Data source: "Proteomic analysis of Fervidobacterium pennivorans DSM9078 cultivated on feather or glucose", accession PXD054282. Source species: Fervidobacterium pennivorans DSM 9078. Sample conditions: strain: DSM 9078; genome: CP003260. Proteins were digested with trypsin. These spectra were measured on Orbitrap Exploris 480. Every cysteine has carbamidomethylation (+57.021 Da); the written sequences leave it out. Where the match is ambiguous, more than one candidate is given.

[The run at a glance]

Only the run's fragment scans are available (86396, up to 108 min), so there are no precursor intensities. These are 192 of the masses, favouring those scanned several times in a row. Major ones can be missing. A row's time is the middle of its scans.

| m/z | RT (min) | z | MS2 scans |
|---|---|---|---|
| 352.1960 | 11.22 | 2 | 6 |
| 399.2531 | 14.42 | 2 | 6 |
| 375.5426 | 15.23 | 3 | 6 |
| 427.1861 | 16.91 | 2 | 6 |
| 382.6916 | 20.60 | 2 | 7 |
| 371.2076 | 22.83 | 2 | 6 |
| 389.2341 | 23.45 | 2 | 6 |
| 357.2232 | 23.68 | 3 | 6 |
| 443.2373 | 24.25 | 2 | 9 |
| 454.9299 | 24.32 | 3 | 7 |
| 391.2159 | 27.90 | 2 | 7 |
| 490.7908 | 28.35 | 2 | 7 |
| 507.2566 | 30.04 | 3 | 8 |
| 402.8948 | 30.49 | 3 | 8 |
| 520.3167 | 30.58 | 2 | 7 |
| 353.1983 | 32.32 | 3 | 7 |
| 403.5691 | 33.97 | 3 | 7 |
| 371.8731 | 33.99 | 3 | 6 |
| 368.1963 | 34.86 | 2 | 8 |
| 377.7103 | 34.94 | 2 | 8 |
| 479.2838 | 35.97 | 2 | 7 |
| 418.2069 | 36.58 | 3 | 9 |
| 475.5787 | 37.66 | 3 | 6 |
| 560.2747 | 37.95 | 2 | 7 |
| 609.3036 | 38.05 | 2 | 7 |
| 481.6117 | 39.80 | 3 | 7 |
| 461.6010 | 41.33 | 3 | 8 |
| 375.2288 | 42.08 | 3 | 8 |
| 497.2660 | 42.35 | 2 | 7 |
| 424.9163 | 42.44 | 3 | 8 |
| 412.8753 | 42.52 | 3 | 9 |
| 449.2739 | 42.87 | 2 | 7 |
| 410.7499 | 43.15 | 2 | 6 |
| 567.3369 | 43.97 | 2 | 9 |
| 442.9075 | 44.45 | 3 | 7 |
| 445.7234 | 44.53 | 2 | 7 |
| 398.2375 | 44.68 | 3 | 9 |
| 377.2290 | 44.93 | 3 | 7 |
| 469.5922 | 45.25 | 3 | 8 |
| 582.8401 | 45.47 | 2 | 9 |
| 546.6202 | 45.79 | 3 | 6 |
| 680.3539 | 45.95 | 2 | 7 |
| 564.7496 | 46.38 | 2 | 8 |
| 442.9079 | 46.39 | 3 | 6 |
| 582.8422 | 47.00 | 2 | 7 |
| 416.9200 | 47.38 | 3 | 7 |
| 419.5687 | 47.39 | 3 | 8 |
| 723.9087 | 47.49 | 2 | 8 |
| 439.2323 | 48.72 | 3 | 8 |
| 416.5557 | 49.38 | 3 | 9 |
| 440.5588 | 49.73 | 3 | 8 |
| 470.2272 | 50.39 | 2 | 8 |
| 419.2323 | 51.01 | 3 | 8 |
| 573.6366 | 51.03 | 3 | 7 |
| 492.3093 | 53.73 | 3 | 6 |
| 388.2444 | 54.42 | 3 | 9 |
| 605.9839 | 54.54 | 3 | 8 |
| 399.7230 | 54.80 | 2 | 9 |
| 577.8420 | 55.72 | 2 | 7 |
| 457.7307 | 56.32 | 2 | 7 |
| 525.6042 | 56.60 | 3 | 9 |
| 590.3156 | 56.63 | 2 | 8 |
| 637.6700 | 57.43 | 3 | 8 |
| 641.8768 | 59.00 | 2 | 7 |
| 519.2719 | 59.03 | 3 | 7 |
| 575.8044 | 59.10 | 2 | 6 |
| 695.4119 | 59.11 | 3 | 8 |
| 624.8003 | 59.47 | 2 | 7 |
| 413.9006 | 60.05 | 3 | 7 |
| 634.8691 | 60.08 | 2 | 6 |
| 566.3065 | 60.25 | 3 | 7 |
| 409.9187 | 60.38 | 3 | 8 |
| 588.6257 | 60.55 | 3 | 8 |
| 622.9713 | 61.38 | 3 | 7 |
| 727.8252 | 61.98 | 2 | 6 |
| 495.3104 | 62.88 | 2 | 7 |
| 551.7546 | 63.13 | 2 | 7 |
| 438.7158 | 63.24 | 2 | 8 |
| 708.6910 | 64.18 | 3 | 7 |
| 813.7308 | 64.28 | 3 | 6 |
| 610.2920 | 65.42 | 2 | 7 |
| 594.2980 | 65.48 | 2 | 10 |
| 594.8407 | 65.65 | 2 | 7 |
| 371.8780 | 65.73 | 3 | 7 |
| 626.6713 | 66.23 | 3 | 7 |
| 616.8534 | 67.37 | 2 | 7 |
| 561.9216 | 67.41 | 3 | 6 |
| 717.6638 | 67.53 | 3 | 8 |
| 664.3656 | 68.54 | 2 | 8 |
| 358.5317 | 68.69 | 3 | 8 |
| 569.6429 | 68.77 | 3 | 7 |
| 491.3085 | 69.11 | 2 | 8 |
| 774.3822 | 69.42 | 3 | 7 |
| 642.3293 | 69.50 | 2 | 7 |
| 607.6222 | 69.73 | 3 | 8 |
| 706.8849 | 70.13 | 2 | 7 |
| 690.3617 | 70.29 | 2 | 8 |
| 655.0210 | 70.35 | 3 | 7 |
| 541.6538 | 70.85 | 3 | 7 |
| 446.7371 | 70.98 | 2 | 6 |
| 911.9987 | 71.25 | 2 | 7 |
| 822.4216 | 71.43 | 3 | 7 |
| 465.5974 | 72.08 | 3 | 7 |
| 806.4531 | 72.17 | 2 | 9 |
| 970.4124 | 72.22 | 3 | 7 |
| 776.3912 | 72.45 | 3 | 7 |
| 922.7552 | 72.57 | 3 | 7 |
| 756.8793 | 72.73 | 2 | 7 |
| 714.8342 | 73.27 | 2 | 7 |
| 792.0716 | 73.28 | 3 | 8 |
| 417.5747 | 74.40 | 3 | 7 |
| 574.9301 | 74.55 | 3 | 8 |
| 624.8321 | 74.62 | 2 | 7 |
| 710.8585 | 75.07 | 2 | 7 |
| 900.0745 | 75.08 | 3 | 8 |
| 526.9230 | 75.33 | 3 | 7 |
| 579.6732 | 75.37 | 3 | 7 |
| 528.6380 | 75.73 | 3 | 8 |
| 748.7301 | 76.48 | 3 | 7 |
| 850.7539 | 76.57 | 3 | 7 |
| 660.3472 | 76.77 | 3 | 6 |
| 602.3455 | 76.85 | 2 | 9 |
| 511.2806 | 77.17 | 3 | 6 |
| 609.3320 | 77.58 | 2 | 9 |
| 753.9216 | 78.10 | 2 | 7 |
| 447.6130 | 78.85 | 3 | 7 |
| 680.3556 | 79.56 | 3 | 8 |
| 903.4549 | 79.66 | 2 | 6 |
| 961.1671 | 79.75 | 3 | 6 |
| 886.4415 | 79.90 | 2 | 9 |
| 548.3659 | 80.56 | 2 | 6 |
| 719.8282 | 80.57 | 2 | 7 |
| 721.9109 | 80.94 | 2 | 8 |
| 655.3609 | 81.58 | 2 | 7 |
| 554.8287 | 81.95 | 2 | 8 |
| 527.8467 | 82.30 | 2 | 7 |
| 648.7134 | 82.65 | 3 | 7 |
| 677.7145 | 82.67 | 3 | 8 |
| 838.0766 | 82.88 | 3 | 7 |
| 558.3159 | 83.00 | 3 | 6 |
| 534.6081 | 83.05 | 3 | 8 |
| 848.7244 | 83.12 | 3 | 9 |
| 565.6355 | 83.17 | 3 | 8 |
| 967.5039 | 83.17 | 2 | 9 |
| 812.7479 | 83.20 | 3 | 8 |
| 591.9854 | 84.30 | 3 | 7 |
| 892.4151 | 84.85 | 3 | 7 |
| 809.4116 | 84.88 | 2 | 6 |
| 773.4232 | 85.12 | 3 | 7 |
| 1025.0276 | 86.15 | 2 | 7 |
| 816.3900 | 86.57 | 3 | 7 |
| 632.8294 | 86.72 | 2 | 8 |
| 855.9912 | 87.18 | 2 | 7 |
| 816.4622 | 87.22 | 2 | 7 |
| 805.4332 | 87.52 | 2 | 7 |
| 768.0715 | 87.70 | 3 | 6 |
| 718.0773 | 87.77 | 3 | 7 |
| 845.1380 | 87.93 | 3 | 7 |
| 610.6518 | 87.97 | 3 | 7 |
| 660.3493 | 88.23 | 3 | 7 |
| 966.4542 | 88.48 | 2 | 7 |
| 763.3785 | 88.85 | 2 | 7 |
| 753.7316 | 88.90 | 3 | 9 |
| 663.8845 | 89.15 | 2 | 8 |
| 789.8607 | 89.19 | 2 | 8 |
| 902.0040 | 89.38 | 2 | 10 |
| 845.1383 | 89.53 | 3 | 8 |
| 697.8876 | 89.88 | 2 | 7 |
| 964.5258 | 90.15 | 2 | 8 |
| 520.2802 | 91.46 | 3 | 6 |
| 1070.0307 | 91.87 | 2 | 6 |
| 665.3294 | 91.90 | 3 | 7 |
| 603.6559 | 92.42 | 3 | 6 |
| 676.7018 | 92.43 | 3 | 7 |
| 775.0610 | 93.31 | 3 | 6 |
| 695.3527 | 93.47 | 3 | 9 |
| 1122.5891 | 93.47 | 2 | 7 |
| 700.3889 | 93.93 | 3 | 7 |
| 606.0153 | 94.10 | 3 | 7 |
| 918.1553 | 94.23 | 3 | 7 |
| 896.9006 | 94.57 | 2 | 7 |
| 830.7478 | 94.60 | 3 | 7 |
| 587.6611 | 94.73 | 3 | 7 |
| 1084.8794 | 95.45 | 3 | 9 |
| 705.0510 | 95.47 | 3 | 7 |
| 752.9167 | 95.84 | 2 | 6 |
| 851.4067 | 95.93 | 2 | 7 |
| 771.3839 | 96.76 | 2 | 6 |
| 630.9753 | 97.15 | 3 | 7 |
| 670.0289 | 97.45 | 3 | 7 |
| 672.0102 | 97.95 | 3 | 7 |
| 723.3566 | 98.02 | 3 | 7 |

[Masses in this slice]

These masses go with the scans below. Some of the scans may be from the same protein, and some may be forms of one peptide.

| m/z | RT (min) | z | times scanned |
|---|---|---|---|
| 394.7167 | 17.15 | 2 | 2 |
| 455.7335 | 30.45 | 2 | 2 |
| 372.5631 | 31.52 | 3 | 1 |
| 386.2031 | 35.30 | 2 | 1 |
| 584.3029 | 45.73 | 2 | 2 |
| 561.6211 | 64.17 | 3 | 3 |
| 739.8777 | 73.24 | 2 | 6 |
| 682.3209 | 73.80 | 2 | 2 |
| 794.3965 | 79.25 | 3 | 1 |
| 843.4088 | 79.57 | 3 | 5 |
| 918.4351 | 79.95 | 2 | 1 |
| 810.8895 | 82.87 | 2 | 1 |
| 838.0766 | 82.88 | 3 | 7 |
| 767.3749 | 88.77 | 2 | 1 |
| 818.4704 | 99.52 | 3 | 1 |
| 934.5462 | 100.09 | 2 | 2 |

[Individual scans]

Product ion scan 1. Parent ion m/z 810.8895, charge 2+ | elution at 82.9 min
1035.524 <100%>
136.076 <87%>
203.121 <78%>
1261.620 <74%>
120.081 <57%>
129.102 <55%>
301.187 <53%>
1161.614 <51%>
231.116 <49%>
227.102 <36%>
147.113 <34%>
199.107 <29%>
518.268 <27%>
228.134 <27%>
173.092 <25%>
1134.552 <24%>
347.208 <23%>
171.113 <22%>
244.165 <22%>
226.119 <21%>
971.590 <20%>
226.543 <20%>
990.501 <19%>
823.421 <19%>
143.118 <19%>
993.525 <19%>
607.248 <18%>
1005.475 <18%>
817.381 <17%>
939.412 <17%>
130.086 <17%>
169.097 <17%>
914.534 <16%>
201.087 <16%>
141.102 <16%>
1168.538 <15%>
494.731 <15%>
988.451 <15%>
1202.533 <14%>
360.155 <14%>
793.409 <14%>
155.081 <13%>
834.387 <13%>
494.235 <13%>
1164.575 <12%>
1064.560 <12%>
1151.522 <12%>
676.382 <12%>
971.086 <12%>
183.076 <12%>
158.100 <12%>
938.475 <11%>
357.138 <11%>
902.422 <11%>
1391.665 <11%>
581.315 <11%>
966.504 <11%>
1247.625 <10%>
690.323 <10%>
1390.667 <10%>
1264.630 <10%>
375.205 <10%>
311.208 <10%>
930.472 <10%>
Sequence: MVEPEPFDRPFGLS
Confidence: fairly confident, 90%
Other possibilities: none
Assigned peaks:
imm F	120.081
a2	203.121
b2	231.116
b3	360.155
y9++	518.268
y6	676.382
y8	938.475
y9	1035.524
y10	1164.575
y11	1261.620
y12	1390.667
y12 isotope	1391.665

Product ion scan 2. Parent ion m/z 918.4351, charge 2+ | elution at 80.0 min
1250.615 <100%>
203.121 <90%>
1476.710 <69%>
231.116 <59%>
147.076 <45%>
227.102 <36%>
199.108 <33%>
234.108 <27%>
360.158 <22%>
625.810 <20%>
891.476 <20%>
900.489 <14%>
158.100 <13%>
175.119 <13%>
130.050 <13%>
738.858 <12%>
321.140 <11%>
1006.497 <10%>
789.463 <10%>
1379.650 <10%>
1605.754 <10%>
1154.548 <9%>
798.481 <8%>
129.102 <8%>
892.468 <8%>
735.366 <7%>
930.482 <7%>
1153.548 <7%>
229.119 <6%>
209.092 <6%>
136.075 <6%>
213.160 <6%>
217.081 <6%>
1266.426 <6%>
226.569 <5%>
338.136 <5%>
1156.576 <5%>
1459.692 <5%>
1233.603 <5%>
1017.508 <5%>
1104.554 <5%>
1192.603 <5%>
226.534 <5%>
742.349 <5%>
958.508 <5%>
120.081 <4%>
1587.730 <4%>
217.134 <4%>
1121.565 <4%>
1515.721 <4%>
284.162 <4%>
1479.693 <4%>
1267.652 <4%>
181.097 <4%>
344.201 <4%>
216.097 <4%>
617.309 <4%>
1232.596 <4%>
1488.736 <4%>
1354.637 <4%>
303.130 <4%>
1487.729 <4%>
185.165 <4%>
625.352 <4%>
Relative to scan 1, this peptide measures about 215.09 Da heavier. Shared peaks include scan 1's b2 and b3. Moved by the same mass, divided by the ion's charge: scan 1's y9 to 1250.615 (y11 here), y9++ to 625.810 (y11++ here), y10 to 1379.650 (y12 here), y11 to 1476.710 (y13 here), y12 to 1605.754 (y14 here).
Sequence: MVEPEPFDRPFGLSSQ
Confidence: confident, 99%
Other possibilities: none
Assigned peaks:
imm F	120.081
y1-NH3	130.050
y1	147.076
int(EP-CO)	199.108
a2	203.121
int(EP-H2O)	209.092
y2-H2O	216.097
y2-NH3	217.081
int(EP)	227.102
int(VE)	229.119
b2	231.116
y2	234.108
y3-H2O	303.130
y3	321.140
b3	360.158
y11++	625.810
y7	735.366
y13++	738.858
int(PEPFDR)	742.349
y9	1006.497
y11-H2O	1232.596
y11-H2O isotope	1233.603
y11	1250.615
y12	1379.650
y13-NH3	1459.692
y13	1476.710
a13	1487.729
a13 isotope	1488.736
b13	1515.721
y14-H2O	1587.730
y14	1605.754

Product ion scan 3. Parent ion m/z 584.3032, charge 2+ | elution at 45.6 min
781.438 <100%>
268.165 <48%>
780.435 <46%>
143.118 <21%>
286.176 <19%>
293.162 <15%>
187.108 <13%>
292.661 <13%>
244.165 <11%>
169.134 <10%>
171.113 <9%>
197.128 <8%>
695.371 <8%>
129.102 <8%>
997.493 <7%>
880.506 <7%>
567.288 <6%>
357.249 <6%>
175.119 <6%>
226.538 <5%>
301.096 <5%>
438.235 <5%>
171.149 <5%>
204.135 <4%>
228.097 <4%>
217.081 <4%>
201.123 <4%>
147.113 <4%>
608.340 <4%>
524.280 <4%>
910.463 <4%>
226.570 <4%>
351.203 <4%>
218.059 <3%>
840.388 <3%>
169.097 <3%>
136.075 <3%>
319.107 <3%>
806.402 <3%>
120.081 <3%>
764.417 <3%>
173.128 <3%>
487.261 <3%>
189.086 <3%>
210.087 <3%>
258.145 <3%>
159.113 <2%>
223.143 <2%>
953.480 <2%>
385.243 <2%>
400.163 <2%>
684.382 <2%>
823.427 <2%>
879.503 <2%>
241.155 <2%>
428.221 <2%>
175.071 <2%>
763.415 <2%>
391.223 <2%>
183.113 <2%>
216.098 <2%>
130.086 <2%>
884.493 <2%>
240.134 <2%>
Sequence: GLSSQSGLSFGK
Confidence: confident, 99%
Other possibilities: none
Assigned peaks:
imm F	120.081
y1-H2O	129.102
y1-NH3	130.086
a2	143.118
y1	147.113
b2	171.113
y2-NH3	187.108
y2	204.135
b3-H2O	240.134
b3	258.145
y3	351.203
y4	438.235
y6	608.340
y7	695.371
y8-NH3	806.402
y8	823.427
y9	910.463
y10	997.493

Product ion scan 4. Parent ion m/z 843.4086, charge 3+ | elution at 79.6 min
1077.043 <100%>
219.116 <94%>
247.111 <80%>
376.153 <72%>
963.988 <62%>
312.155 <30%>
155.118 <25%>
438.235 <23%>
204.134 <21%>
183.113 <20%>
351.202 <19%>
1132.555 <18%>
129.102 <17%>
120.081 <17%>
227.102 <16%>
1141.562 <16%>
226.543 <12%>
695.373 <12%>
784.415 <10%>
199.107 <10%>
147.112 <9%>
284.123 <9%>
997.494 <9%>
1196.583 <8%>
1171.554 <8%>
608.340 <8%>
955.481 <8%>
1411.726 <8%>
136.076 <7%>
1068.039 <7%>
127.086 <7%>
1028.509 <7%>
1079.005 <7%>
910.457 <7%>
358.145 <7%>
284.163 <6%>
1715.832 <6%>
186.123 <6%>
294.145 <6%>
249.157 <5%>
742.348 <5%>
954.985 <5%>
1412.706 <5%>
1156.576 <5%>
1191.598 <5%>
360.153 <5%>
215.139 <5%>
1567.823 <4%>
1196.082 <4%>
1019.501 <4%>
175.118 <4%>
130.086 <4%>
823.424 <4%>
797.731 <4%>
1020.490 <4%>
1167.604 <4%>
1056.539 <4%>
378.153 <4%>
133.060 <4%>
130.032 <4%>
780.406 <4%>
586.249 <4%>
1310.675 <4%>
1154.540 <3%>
Compared with scan 3, this peptide measures about 1360.61 Da heavier. The peaks in common include that scan's y2, y3, y4, y6, y7, y8, y9 and y10.
Sequence: M[Oxidation]VEPEPFDRPFGLSSQSGLSFGK
Confidence: confident, 99%
Other possibilities: none
Assigned peaks:
imm F	120.081
y1-H2O	129.102
y1-NH3	130.086
y1	147.112
b2-CH4SO	183.113
y2-H2O	186.123
int(EP-CO)	199.107
y2	204.134
a2	219.116
int(EP)	227.102
b2	247.111
b3-CH4SO	312.155
y3	351.202
b3-H2O	358.145
int(PFD)	360.153
b3	376.153
y4	438.235
int(PEPFD)	586.249
y6	608.340
y7	695.373
int(PEPFDR)	742.348
y15++	784.415
y8	823.424
y9	910.457
y18-H2O++	954.985
y18-NH3++	955.481
y18++	963.988
y10	997.494
y19-H2O++	1019.501
y19++	1028.509
y20-H2O++	1068.039
y20++	1077.043
y21-H2O++	1132.555
y21++	1141.562
b21-NH3++	1154.540
y12	1167.604
y14	1411.726
y15	1567.823

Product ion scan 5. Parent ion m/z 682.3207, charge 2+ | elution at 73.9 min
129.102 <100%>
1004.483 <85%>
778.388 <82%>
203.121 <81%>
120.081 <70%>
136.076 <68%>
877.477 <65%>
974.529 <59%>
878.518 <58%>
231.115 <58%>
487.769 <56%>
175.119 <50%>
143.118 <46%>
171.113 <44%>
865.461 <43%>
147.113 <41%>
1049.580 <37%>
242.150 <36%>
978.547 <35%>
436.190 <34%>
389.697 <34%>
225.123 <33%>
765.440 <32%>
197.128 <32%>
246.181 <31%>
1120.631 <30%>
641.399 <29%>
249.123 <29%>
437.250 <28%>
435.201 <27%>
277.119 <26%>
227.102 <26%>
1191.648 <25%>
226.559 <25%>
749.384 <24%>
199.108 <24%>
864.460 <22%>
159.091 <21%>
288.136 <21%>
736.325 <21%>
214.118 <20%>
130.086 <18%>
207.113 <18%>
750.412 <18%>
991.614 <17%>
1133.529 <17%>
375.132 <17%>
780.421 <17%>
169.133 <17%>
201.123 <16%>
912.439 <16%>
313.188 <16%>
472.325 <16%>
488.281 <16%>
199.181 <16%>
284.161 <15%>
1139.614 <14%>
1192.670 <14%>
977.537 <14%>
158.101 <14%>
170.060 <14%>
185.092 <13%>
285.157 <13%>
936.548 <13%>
Sequence: MVEPEPFDRPF
Confidence: tentative, 50%
Other possibilities: something else (tentative, 50%)
Assigned peaks:
imm F	120.081
a2	203.121
b2	231.115
y6++	389.697
y6	778.388
y8	1004.483
y9	1133.529

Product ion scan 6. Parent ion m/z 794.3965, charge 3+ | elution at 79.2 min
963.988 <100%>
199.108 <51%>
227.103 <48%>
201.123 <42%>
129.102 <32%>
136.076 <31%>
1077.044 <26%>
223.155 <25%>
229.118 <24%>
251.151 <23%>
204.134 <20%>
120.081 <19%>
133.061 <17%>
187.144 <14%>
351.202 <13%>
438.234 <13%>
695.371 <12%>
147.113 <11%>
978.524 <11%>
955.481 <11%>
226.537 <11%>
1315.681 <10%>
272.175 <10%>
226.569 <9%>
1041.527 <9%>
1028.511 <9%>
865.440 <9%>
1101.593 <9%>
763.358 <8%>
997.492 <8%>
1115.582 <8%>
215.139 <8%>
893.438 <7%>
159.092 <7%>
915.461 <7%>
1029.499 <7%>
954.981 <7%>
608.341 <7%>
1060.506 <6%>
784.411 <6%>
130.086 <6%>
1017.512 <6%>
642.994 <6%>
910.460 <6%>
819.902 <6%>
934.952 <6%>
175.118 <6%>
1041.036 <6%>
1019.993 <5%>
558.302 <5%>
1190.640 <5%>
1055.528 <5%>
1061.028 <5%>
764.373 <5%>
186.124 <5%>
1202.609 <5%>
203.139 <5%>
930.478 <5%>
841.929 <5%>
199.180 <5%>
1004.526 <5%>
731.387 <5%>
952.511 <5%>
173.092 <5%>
Against scan 3, the neutral mass is about 1213.58 Da heavier. Recurring here: that scan's y1, y2, y3, y4, y6, y7, y9 and y10.
Sequence: VEPEPFDRPFGLSSQSGLSFGK
Confidence: confident, 99%
Other possibilities: none
Assigned peaks:
imm F	120.081
y1-H2O	129.102
y1-NH3	130.086
y1	147.113
y2-H2O	186.124
int(EP-CO)	199.108
a2	201.123
y2	204.134
int(EP)	227.103
b2	229.118
y3	351.202
y4	438.234
y6	608.341
y7	695.371
y15++	784.411
y16++	841.929
y9-NH3	893.438
y9	910.460
y17++	915.461
y18-H2O++	954.981
y18-NH3++	955.481
y18++	963.988
y10	997.492
y19-NH3++	1019.993
y19++	1028.511
y20++	1077.044

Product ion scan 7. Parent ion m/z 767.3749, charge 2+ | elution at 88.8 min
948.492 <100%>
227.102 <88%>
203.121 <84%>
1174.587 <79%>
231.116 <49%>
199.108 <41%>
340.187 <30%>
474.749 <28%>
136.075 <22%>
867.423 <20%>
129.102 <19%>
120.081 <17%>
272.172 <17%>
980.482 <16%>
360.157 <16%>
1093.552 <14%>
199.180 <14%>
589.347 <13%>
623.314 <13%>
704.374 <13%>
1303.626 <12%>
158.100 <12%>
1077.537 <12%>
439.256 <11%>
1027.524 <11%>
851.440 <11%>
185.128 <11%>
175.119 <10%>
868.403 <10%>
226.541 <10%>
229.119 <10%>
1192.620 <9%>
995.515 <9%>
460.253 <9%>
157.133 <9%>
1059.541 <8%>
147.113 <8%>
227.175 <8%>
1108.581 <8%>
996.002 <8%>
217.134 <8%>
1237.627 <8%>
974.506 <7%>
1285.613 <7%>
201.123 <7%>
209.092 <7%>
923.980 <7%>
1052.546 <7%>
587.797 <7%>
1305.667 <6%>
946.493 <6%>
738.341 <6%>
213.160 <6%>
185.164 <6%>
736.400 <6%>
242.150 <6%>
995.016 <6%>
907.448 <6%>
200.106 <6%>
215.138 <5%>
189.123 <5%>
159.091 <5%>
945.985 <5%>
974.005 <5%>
Compared with scan 1, the neutral mass is about 87.03 Da lighter. Shared peaks include that scan's b2 and b3. Shifted by that mass, divided by the ion's charge: scan 1's y6 to 589.347 (y5 here), y8 to 851.440 (y7 here), y9 to 948.492 (y8 here), y9++ to 474.749 (y8++ here), y10 to 1077.537 (y9 here).
Sequence: MVEPEPFDRPFGL
Confidence: confident, 99%
Other possibilities: none
Assigned peaks:
imm F	120.081
y2	189.123
int(EP-CO)	199.108
int(VE-CO)	201.123
a2	203.121
int(EP-H2O)	209.092
int(EP)	227.102
int(VE)	229.119
b2	231.116
b3	360.157
y8++	474.749
y10++	587.797
y5	589.347
y6	704.374
y7	851.440
y8	948.492
y9	1077.537
y10	1174.587
y11-H2O	1285.613
y11	1303.626

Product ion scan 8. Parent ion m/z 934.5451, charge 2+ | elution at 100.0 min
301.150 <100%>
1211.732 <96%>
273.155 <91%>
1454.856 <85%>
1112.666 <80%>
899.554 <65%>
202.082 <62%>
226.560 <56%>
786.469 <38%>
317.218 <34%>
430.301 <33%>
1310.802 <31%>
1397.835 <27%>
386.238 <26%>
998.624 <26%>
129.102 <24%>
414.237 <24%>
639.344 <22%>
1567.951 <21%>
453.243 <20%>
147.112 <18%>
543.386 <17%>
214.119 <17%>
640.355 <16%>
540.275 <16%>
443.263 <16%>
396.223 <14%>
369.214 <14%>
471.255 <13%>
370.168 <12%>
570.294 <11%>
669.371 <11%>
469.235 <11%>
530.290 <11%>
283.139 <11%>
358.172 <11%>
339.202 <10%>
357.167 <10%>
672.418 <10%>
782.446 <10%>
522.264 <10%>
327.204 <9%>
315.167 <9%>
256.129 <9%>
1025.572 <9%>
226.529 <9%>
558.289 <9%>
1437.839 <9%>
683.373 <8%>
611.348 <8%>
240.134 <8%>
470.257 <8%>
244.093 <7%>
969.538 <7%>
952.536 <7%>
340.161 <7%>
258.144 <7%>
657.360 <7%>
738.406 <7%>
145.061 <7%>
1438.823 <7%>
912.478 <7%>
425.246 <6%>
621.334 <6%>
Sequence: SGGVLGSVVNVINEIIGIK
Confidence: confident, 99%
Other possibilities: none
Assigned peaks:
y1-H2O	129.102
b2	145.061
y1	147.112
b3	202.082
int(VN)	214.119
int(LGS-H2O)	240.134
int(NE)	244.093
int(LGS)	258.144
a4	273.155
b4-H2O	283.139
b4	301.150
y3	317.218
int(NVI)	327.204
a5	386.238
b5-H2O	396.223
b5	414.237
y4	430.301
a6	443.263
b6-H2O	453.243
int(INEI)	470.257
b6	471.255
a7	530.290
b7-H2O	540.275
y5	543.386
b7	558.289
b8-H2O	639.344
b8	657.360
b9-H2O	738.406
y7	786.469
y8	899.554
b11	969.538
y9	998.624
y10	1112.666
y11	1211.732
y12	1310.802
y13	1397.835
y14-NH3	1437.839
y14	1454.856
y15	1567.951

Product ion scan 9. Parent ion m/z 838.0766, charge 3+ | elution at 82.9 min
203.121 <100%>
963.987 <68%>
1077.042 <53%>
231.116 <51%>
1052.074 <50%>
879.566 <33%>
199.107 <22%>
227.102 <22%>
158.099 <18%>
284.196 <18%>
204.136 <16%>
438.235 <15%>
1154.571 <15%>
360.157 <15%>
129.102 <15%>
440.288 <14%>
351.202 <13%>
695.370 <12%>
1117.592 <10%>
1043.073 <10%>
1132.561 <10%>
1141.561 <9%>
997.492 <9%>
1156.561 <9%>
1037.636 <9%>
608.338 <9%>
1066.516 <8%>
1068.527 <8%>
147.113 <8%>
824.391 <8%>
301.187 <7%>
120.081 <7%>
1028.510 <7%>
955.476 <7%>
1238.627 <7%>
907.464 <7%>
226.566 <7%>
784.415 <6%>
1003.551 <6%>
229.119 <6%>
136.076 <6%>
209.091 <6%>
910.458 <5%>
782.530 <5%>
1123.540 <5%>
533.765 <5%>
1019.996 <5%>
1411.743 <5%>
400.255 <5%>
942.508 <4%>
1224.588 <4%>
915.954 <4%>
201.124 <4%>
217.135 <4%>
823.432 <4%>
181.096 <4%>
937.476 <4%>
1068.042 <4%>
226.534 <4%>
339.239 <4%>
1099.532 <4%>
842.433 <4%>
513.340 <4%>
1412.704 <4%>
Compared with scan 4, the neutral mass is about 16.00 Da lighter. The peaks in common include scan 4's y8, y9, y10, y15++, y18++, y19++, y20++ and y21++. Shifted by that mass: scan 4's b2 to 231.116, b3 to 360.157.
Sequence: MVEPEPFDRPFGLSSQSGLSFGK
Confidence: confident, 99%
Other possibilities: none
Assigned peaks:
imm F	120.081
y1-H2O	129.102
y1	147.113
int(EP-CO)	199.107
int(LS)	201.124
a2	203.121
y2	204.136
int(EP-H2O)	209.091
int(EP)	227.102
int(VE)	229.119
b2	231.116
y3	351.202
b3	360.157
y4	438.235
y6	608.338
y7	695.370
y15++	784.415
y8	823.432
y9	910.458
y18-NH3++	955.476
y18++	963.987
y10	997.492
y19-NH3++	1019.996
y19++	1028.510
y20-H2O++	1068.042
y20-NH3++	1068.527
y20++	1077.042
y21-H2O++	1132.561
y21++	1141.561

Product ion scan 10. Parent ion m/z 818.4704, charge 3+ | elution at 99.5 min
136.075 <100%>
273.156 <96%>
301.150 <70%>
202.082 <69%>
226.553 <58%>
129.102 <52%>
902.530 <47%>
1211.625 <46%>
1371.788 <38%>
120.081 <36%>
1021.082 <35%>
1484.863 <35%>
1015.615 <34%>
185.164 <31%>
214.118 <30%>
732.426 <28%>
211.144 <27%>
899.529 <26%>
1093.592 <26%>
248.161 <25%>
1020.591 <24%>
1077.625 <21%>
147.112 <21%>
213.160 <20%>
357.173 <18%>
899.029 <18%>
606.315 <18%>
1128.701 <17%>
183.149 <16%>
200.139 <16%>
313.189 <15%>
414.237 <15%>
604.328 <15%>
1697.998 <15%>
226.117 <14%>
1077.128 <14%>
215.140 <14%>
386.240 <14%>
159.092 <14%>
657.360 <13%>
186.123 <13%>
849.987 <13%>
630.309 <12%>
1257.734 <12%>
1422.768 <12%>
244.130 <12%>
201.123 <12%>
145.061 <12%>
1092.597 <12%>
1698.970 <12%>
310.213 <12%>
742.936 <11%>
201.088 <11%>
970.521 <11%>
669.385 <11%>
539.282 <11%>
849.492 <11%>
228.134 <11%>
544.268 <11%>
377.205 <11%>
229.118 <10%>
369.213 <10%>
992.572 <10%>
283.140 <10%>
Against scan 8, this peptide measures about 585.31 Da heavier. The peaks in common include that scan's b2, b3, b4, b5, b8 and y1. Shifted by that mass: scan 8's y3 to 902.530 (y8 here), y4 to 1015.615 (y9 here), y5 to 1128.701 (y10 here), y7 to 1371.788 (y12 here), y8 to 1484.863 (y13 here).
Sequence: SGGVLGSVVNVINEIIGIKNIETK
Confidence: confident, 99%
Other possibilities: none
Assigned peaks:
y1-H2O	129.102
b2	145.061
y1	147.112
b3	202.082
int(GGV)	214.118
int(GSV-H2O)	226.117
int(GSV)	244.130
y2	248.161
a4	273.156
b4-H2O	283.140
b4	301.150
int(VVN)	313.189
y3	377.205
a5	386.240
b5	414.237
y5	604.328
b8	657.360
y6	732.426
y13++	742.936
y15++	849.492
y15++ isotope	849.987
y16++	899.029
y16++ isotope	899.529
y8	902.530
y9	1015.615
y19++	1020.591
y20++	1077.128
y20++ isotope	1077.625
y10	1128.701
y11	1257.734
y12	1371.788
y13	1484.863
y15	1697.998

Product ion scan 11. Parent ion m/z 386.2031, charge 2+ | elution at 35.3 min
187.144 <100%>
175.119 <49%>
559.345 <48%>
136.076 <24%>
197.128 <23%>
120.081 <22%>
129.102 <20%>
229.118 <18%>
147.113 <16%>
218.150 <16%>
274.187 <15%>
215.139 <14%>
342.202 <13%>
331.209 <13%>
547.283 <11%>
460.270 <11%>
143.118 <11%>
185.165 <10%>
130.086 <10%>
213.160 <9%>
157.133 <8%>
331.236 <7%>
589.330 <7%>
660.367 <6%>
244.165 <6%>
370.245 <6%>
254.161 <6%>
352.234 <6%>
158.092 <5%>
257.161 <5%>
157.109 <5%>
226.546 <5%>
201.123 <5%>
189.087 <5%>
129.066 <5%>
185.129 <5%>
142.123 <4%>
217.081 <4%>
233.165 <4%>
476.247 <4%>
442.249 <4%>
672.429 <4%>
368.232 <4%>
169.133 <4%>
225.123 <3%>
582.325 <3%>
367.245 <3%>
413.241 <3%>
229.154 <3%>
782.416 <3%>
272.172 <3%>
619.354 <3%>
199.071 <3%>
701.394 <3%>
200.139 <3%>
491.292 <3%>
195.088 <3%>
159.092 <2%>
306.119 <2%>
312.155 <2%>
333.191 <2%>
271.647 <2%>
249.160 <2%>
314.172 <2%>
Sequence: [Gln->pyro-Glu]-QISEGVR
Confidence: confident, 99%
Other possibilities: none
Assigned peaks:
y1-H2O	157.109
y1-NH3	158.092
y1	175.119
a2	197.128
b2	225.123
y2-NH3	257.161
y2	274.187
b3	312.155
y3	331.209
y5	547.283
y6	660.367

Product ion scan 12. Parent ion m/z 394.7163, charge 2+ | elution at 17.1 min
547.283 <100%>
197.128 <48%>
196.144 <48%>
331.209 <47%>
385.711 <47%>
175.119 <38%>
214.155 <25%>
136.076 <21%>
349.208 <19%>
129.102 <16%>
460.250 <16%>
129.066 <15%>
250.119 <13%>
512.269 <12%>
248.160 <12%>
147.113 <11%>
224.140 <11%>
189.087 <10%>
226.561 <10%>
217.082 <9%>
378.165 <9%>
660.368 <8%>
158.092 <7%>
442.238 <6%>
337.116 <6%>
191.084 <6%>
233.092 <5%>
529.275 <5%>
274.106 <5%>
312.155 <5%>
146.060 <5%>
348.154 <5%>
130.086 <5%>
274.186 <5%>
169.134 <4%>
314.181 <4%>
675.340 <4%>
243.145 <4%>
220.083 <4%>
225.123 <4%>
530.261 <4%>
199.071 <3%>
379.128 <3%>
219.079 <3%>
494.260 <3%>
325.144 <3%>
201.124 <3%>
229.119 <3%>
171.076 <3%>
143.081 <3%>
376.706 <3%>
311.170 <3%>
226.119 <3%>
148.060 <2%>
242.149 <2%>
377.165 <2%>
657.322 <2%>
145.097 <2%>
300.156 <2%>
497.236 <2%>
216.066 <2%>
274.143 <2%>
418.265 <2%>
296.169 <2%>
Against scan 11, the neutral mass is about 17.03 Da heavier. The peaks in common include scan 11's y1, y2, y3, y5 and y6. Shifted by that mass: that scan's b2 to 242.149.
Sequence: QISEGVR
Confidence: confident, 99%
Other possibilities: none
Assigned peaks:
y1-NH3	158.092
y1	175.119
int(SE-CO)	189.087
int(SE-H2O)	199.071
int(IS)	201.124
a2	214.155
int(SE)	217.082
b2-H2O	224.140
b2-NH3	225.123
b2	242.149
y5++	274.143
y2	274.186
b3-H2O	311.170
b3-NH3	312.155
y3-NH3	314.181
y3	331.209
precursor-H2O++	385.711
y4-H2O	442.238
y4	460.250
b5-H2O	497.236
y5-H2O	529.275
y5-NH3	530.261
y5	547.283
y6	660.368

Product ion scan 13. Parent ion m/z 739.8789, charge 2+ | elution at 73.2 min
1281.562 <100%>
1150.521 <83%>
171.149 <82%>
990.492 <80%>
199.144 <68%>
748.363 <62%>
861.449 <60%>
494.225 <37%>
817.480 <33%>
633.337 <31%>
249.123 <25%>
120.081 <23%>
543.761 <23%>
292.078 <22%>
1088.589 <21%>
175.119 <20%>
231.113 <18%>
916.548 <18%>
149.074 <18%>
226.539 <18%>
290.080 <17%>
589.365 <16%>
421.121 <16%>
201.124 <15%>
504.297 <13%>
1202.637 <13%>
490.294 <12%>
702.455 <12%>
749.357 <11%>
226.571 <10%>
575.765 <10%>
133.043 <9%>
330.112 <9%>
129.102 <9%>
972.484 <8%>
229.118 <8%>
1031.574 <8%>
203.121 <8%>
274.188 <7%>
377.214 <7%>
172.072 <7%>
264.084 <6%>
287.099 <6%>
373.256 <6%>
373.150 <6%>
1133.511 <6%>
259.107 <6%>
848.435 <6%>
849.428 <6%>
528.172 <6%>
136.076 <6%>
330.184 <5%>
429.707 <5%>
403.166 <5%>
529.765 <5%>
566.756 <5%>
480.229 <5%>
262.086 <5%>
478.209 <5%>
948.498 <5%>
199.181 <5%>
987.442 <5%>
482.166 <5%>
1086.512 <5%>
Sequence: EFNGDVDIVLTTR
Confidence: confident, 99%
Other possibilities: none
Assigned peaks:
imm F	120.081
y1	175.119
a2	249.123
b2-H2O	259.107
b3-H2O	373.150
y3	377.214
y4	490.294
y5	589.365
y6	702.455
y7	817.480
y8	916.548
y9	1031.574
y10	1088.589
y11	1202.637

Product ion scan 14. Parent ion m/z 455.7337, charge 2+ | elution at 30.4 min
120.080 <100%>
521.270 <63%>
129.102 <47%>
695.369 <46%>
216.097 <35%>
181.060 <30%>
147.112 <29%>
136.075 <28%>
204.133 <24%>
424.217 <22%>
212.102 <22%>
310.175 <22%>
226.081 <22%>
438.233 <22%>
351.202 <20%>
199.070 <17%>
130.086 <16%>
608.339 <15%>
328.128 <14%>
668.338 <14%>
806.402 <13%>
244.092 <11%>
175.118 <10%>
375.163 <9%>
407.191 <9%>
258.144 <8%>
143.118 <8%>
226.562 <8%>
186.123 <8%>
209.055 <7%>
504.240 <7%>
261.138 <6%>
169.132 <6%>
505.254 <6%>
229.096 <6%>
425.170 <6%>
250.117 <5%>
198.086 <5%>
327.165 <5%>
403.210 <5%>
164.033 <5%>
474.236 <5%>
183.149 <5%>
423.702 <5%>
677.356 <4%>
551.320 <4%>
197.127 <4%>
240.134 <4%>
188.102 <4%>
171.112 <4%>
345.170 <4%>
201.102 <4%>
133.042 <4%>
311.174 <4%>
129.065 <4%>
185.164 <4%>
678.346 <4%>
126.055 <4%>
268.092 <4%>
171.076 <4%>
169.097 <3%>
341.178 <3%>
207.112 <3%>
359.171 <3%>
Compared with scan 3, the neutral mass is about 257.14 Da lighter. The peaks in common include scan 3's y1, y2, y3, y4, y6 and y7.
Sequence: SQSGLSFGK
Confidence: confident, 99%
Other possibilities: none
Assigned peaks:
imm F	120.080
y1-H2O	129.102
y1-NH3	130.086
int(GL-CO)	143.118
y1	147.112
int(GL)	171.112
y2-H2O	186.123
a2	188.102
b2-H2O	198.086
b2-NH3	199.070
y2	204.133
b2	216.097
int(SGL-H2O)	240.134
int(SGL)	258.144
y3	351.202
y8-H2O++	403.210
y4	438.233
y5	551.320
y6	608.339
y7-H2O	677.356
y7-NH3	678.346
y7	695.369
y8-NH3	806.402

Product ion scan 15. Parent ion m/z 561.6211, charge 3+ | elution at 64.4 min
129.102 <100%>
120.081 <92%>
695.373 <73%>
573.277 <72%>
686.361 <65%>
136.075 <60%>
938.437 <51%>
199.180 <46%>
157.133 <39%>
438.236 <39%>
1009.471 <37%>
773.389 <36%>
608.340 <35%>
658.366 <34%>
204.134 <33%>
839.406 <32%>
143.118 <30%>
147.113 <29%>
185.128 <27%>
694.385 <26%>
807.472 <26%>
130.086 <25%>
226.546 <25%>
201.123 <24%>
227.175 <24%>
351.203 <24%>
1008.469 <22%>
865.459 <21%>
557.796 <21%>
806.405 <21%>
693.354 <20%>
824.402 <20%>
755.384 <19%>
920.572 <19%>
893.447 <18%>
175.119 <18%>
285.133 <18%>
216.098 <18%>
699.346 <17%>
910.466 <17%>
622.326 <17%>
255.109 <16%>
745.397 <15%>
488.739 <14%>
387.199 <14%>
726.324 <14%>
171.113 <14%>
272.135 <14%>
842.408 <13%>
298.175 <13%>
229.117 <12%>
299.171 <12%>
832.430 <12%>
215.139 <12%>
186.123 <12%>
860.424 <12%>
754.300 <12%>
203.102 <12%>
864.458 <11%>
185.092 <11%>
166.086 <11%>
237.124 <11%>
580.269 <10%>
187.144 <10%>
Against scan 3, the neutral mass is about 515.25 Da heavier. The peaks in common include scan 3's y1, y2, y3, y4, y6, y7 and y9. Shifted by that mass: scan 3's b2 to 686.361 (b6 here), b3 to 773.389 (b7 here).
Sequence: DRPFGLSSQSGLSFGK
Confidence: confident, 99%
Other possibilities: none
Assigned peaks:
imm F	120.081
y1-H2O	129.102
y1-NH3	130.086
y1	147.113
y2-H2O	186.123
y2	204.134
b2-NH3	255.109
b2	272.135
y3	351.203
b7++	387.199
y4	438.236
b5	573.277
y6	608.340
a6	658.366
b6	686.361
y7	695.373
a7	745.397
b7-H2O	755.384
b7	773.389
y8-NH3	806.405
a8	832.430
b8-H2O	842.408
b8	860.424
y9	910.466

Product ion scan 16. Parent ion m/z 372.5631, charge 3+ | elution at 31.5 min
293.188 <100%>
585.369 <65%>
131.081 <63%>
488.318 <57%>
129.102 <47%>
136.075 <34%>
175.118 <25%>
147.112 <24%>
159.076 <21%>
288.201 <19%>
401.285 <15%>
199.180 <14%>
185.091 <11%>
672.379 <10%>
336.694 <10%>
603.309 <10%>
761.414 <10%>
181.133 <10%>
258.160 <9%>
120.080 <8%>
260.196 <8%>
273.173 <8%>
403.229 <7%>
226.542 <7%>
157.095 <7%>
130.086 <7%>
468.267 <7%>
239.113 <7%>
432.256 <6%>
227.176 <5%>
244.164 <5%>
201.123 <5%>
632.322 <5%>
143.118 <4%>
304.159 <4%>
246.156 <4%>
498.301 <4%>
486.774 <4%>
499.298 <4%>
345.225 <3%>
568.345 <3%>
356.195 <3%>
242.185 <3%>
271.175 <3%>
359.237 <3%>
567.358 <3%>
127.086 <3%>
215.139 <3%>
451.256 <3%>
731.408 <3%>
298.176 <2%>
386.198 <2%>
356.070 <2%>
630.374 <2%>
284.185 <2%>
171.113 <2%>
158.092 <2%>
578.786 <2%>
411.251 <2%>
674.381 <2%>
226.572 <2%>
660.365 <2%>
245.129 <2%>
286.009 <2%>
Sequence: IIKSTGIDIR
Confidence: leaning, 80%
Other possibilities: something else (doubtful, 20%)
Assigned peaks:
y1-NH3	158.092
y1	175.118
a2	199.180
b2	227.176
y2-NH3	271.175
y2	288.201
y3-NH3	386.198
y3	403.229
y4-H2O	498.301
y6	674.381
y7	761.414

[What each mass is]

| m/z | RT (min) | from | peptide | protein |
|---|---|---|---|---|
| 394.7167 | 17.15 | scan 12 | QISEGVR | Hydrogenase, Fe-only (H9UBT3) |
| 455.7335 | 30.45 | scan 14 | SQSGLSFGK | Hydrogenase, Fe-only (H9UBT3) |
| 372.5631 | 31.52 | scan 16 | IIKSTGIDIR (uncertain) | Hydrogenase, Fe-only (H9UBT3), if the peptide is right |
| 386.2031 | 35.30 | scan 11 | [Gln->pyro-Glu]-QISEGVR | Hydrogenase, Fe-only (H9UBT3) |
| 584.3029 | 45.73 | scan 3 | GLSSQSGLSFGK | Hydrogenase, Fe-only (H9UBT3) |
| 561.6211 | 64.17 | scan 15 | DRPFGLSSQSGLSFGK | Hydrogenase, Fe-only (H9UBT3) |
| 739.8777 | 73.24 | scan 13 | EFNGDVDIVLTTR | Hydrogenase, Fe-only (H9UBT3) |
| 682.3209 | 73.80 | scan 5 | MVEPEPFDRPF (only a guess) | Hydrogenase, Fe-only (H9UBT3), if the peptide is right |
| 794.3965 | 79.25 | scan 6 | VEPEPFDRPFGLSSQSGLSFGK | Hydrogenase, Fe-only (H9UBT3) |
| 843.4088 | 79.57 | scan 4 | M[Oxidation]VEPEPFDRPFGLSSQSGLSFGK | Hydrogenase, Fe-only (H9UBT3) |
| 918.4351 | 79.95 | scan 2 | MVEPEPFDRPFGLSSQ | Hydrogenase, Fe-only (H9UBT3) |
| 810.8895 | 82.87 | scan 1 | MVEPEPFDRPFGLS | Hydrogenase, Fe-only (H9UBT3) |
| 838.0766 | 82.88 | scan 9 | MVEPEPFDRPFGLSSQSGLSFGK | Hydrogenase, Fe-only (H9UBT3) |
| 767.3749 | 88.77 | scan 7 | MVEPEPFDRPFGL | Hydrogenase, Fe-only (H9UBT3) |
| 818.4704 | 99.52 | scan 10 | SGGVLGSVVNVINEIIGIKNIETK | Hydrogenase, Fe-only (H9UBT3) |
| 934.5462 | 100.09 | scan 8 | SGGVLGSVVNVINEIIGIK | Hydrogenase, Fe-only (H9UBT3) |

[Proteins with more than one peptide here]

- Scans 1, 2, 3, 4, 6, 7, 8, 9, 10, 11, 12, 13, 14 and 15: 12 peptides of Hydrogenase, Fe-only (Ferpe_0862, H9UBT3). These scans cover residues 362-374 and 389-442 of its 668 residues. Scans 5 and 16 may belong here too.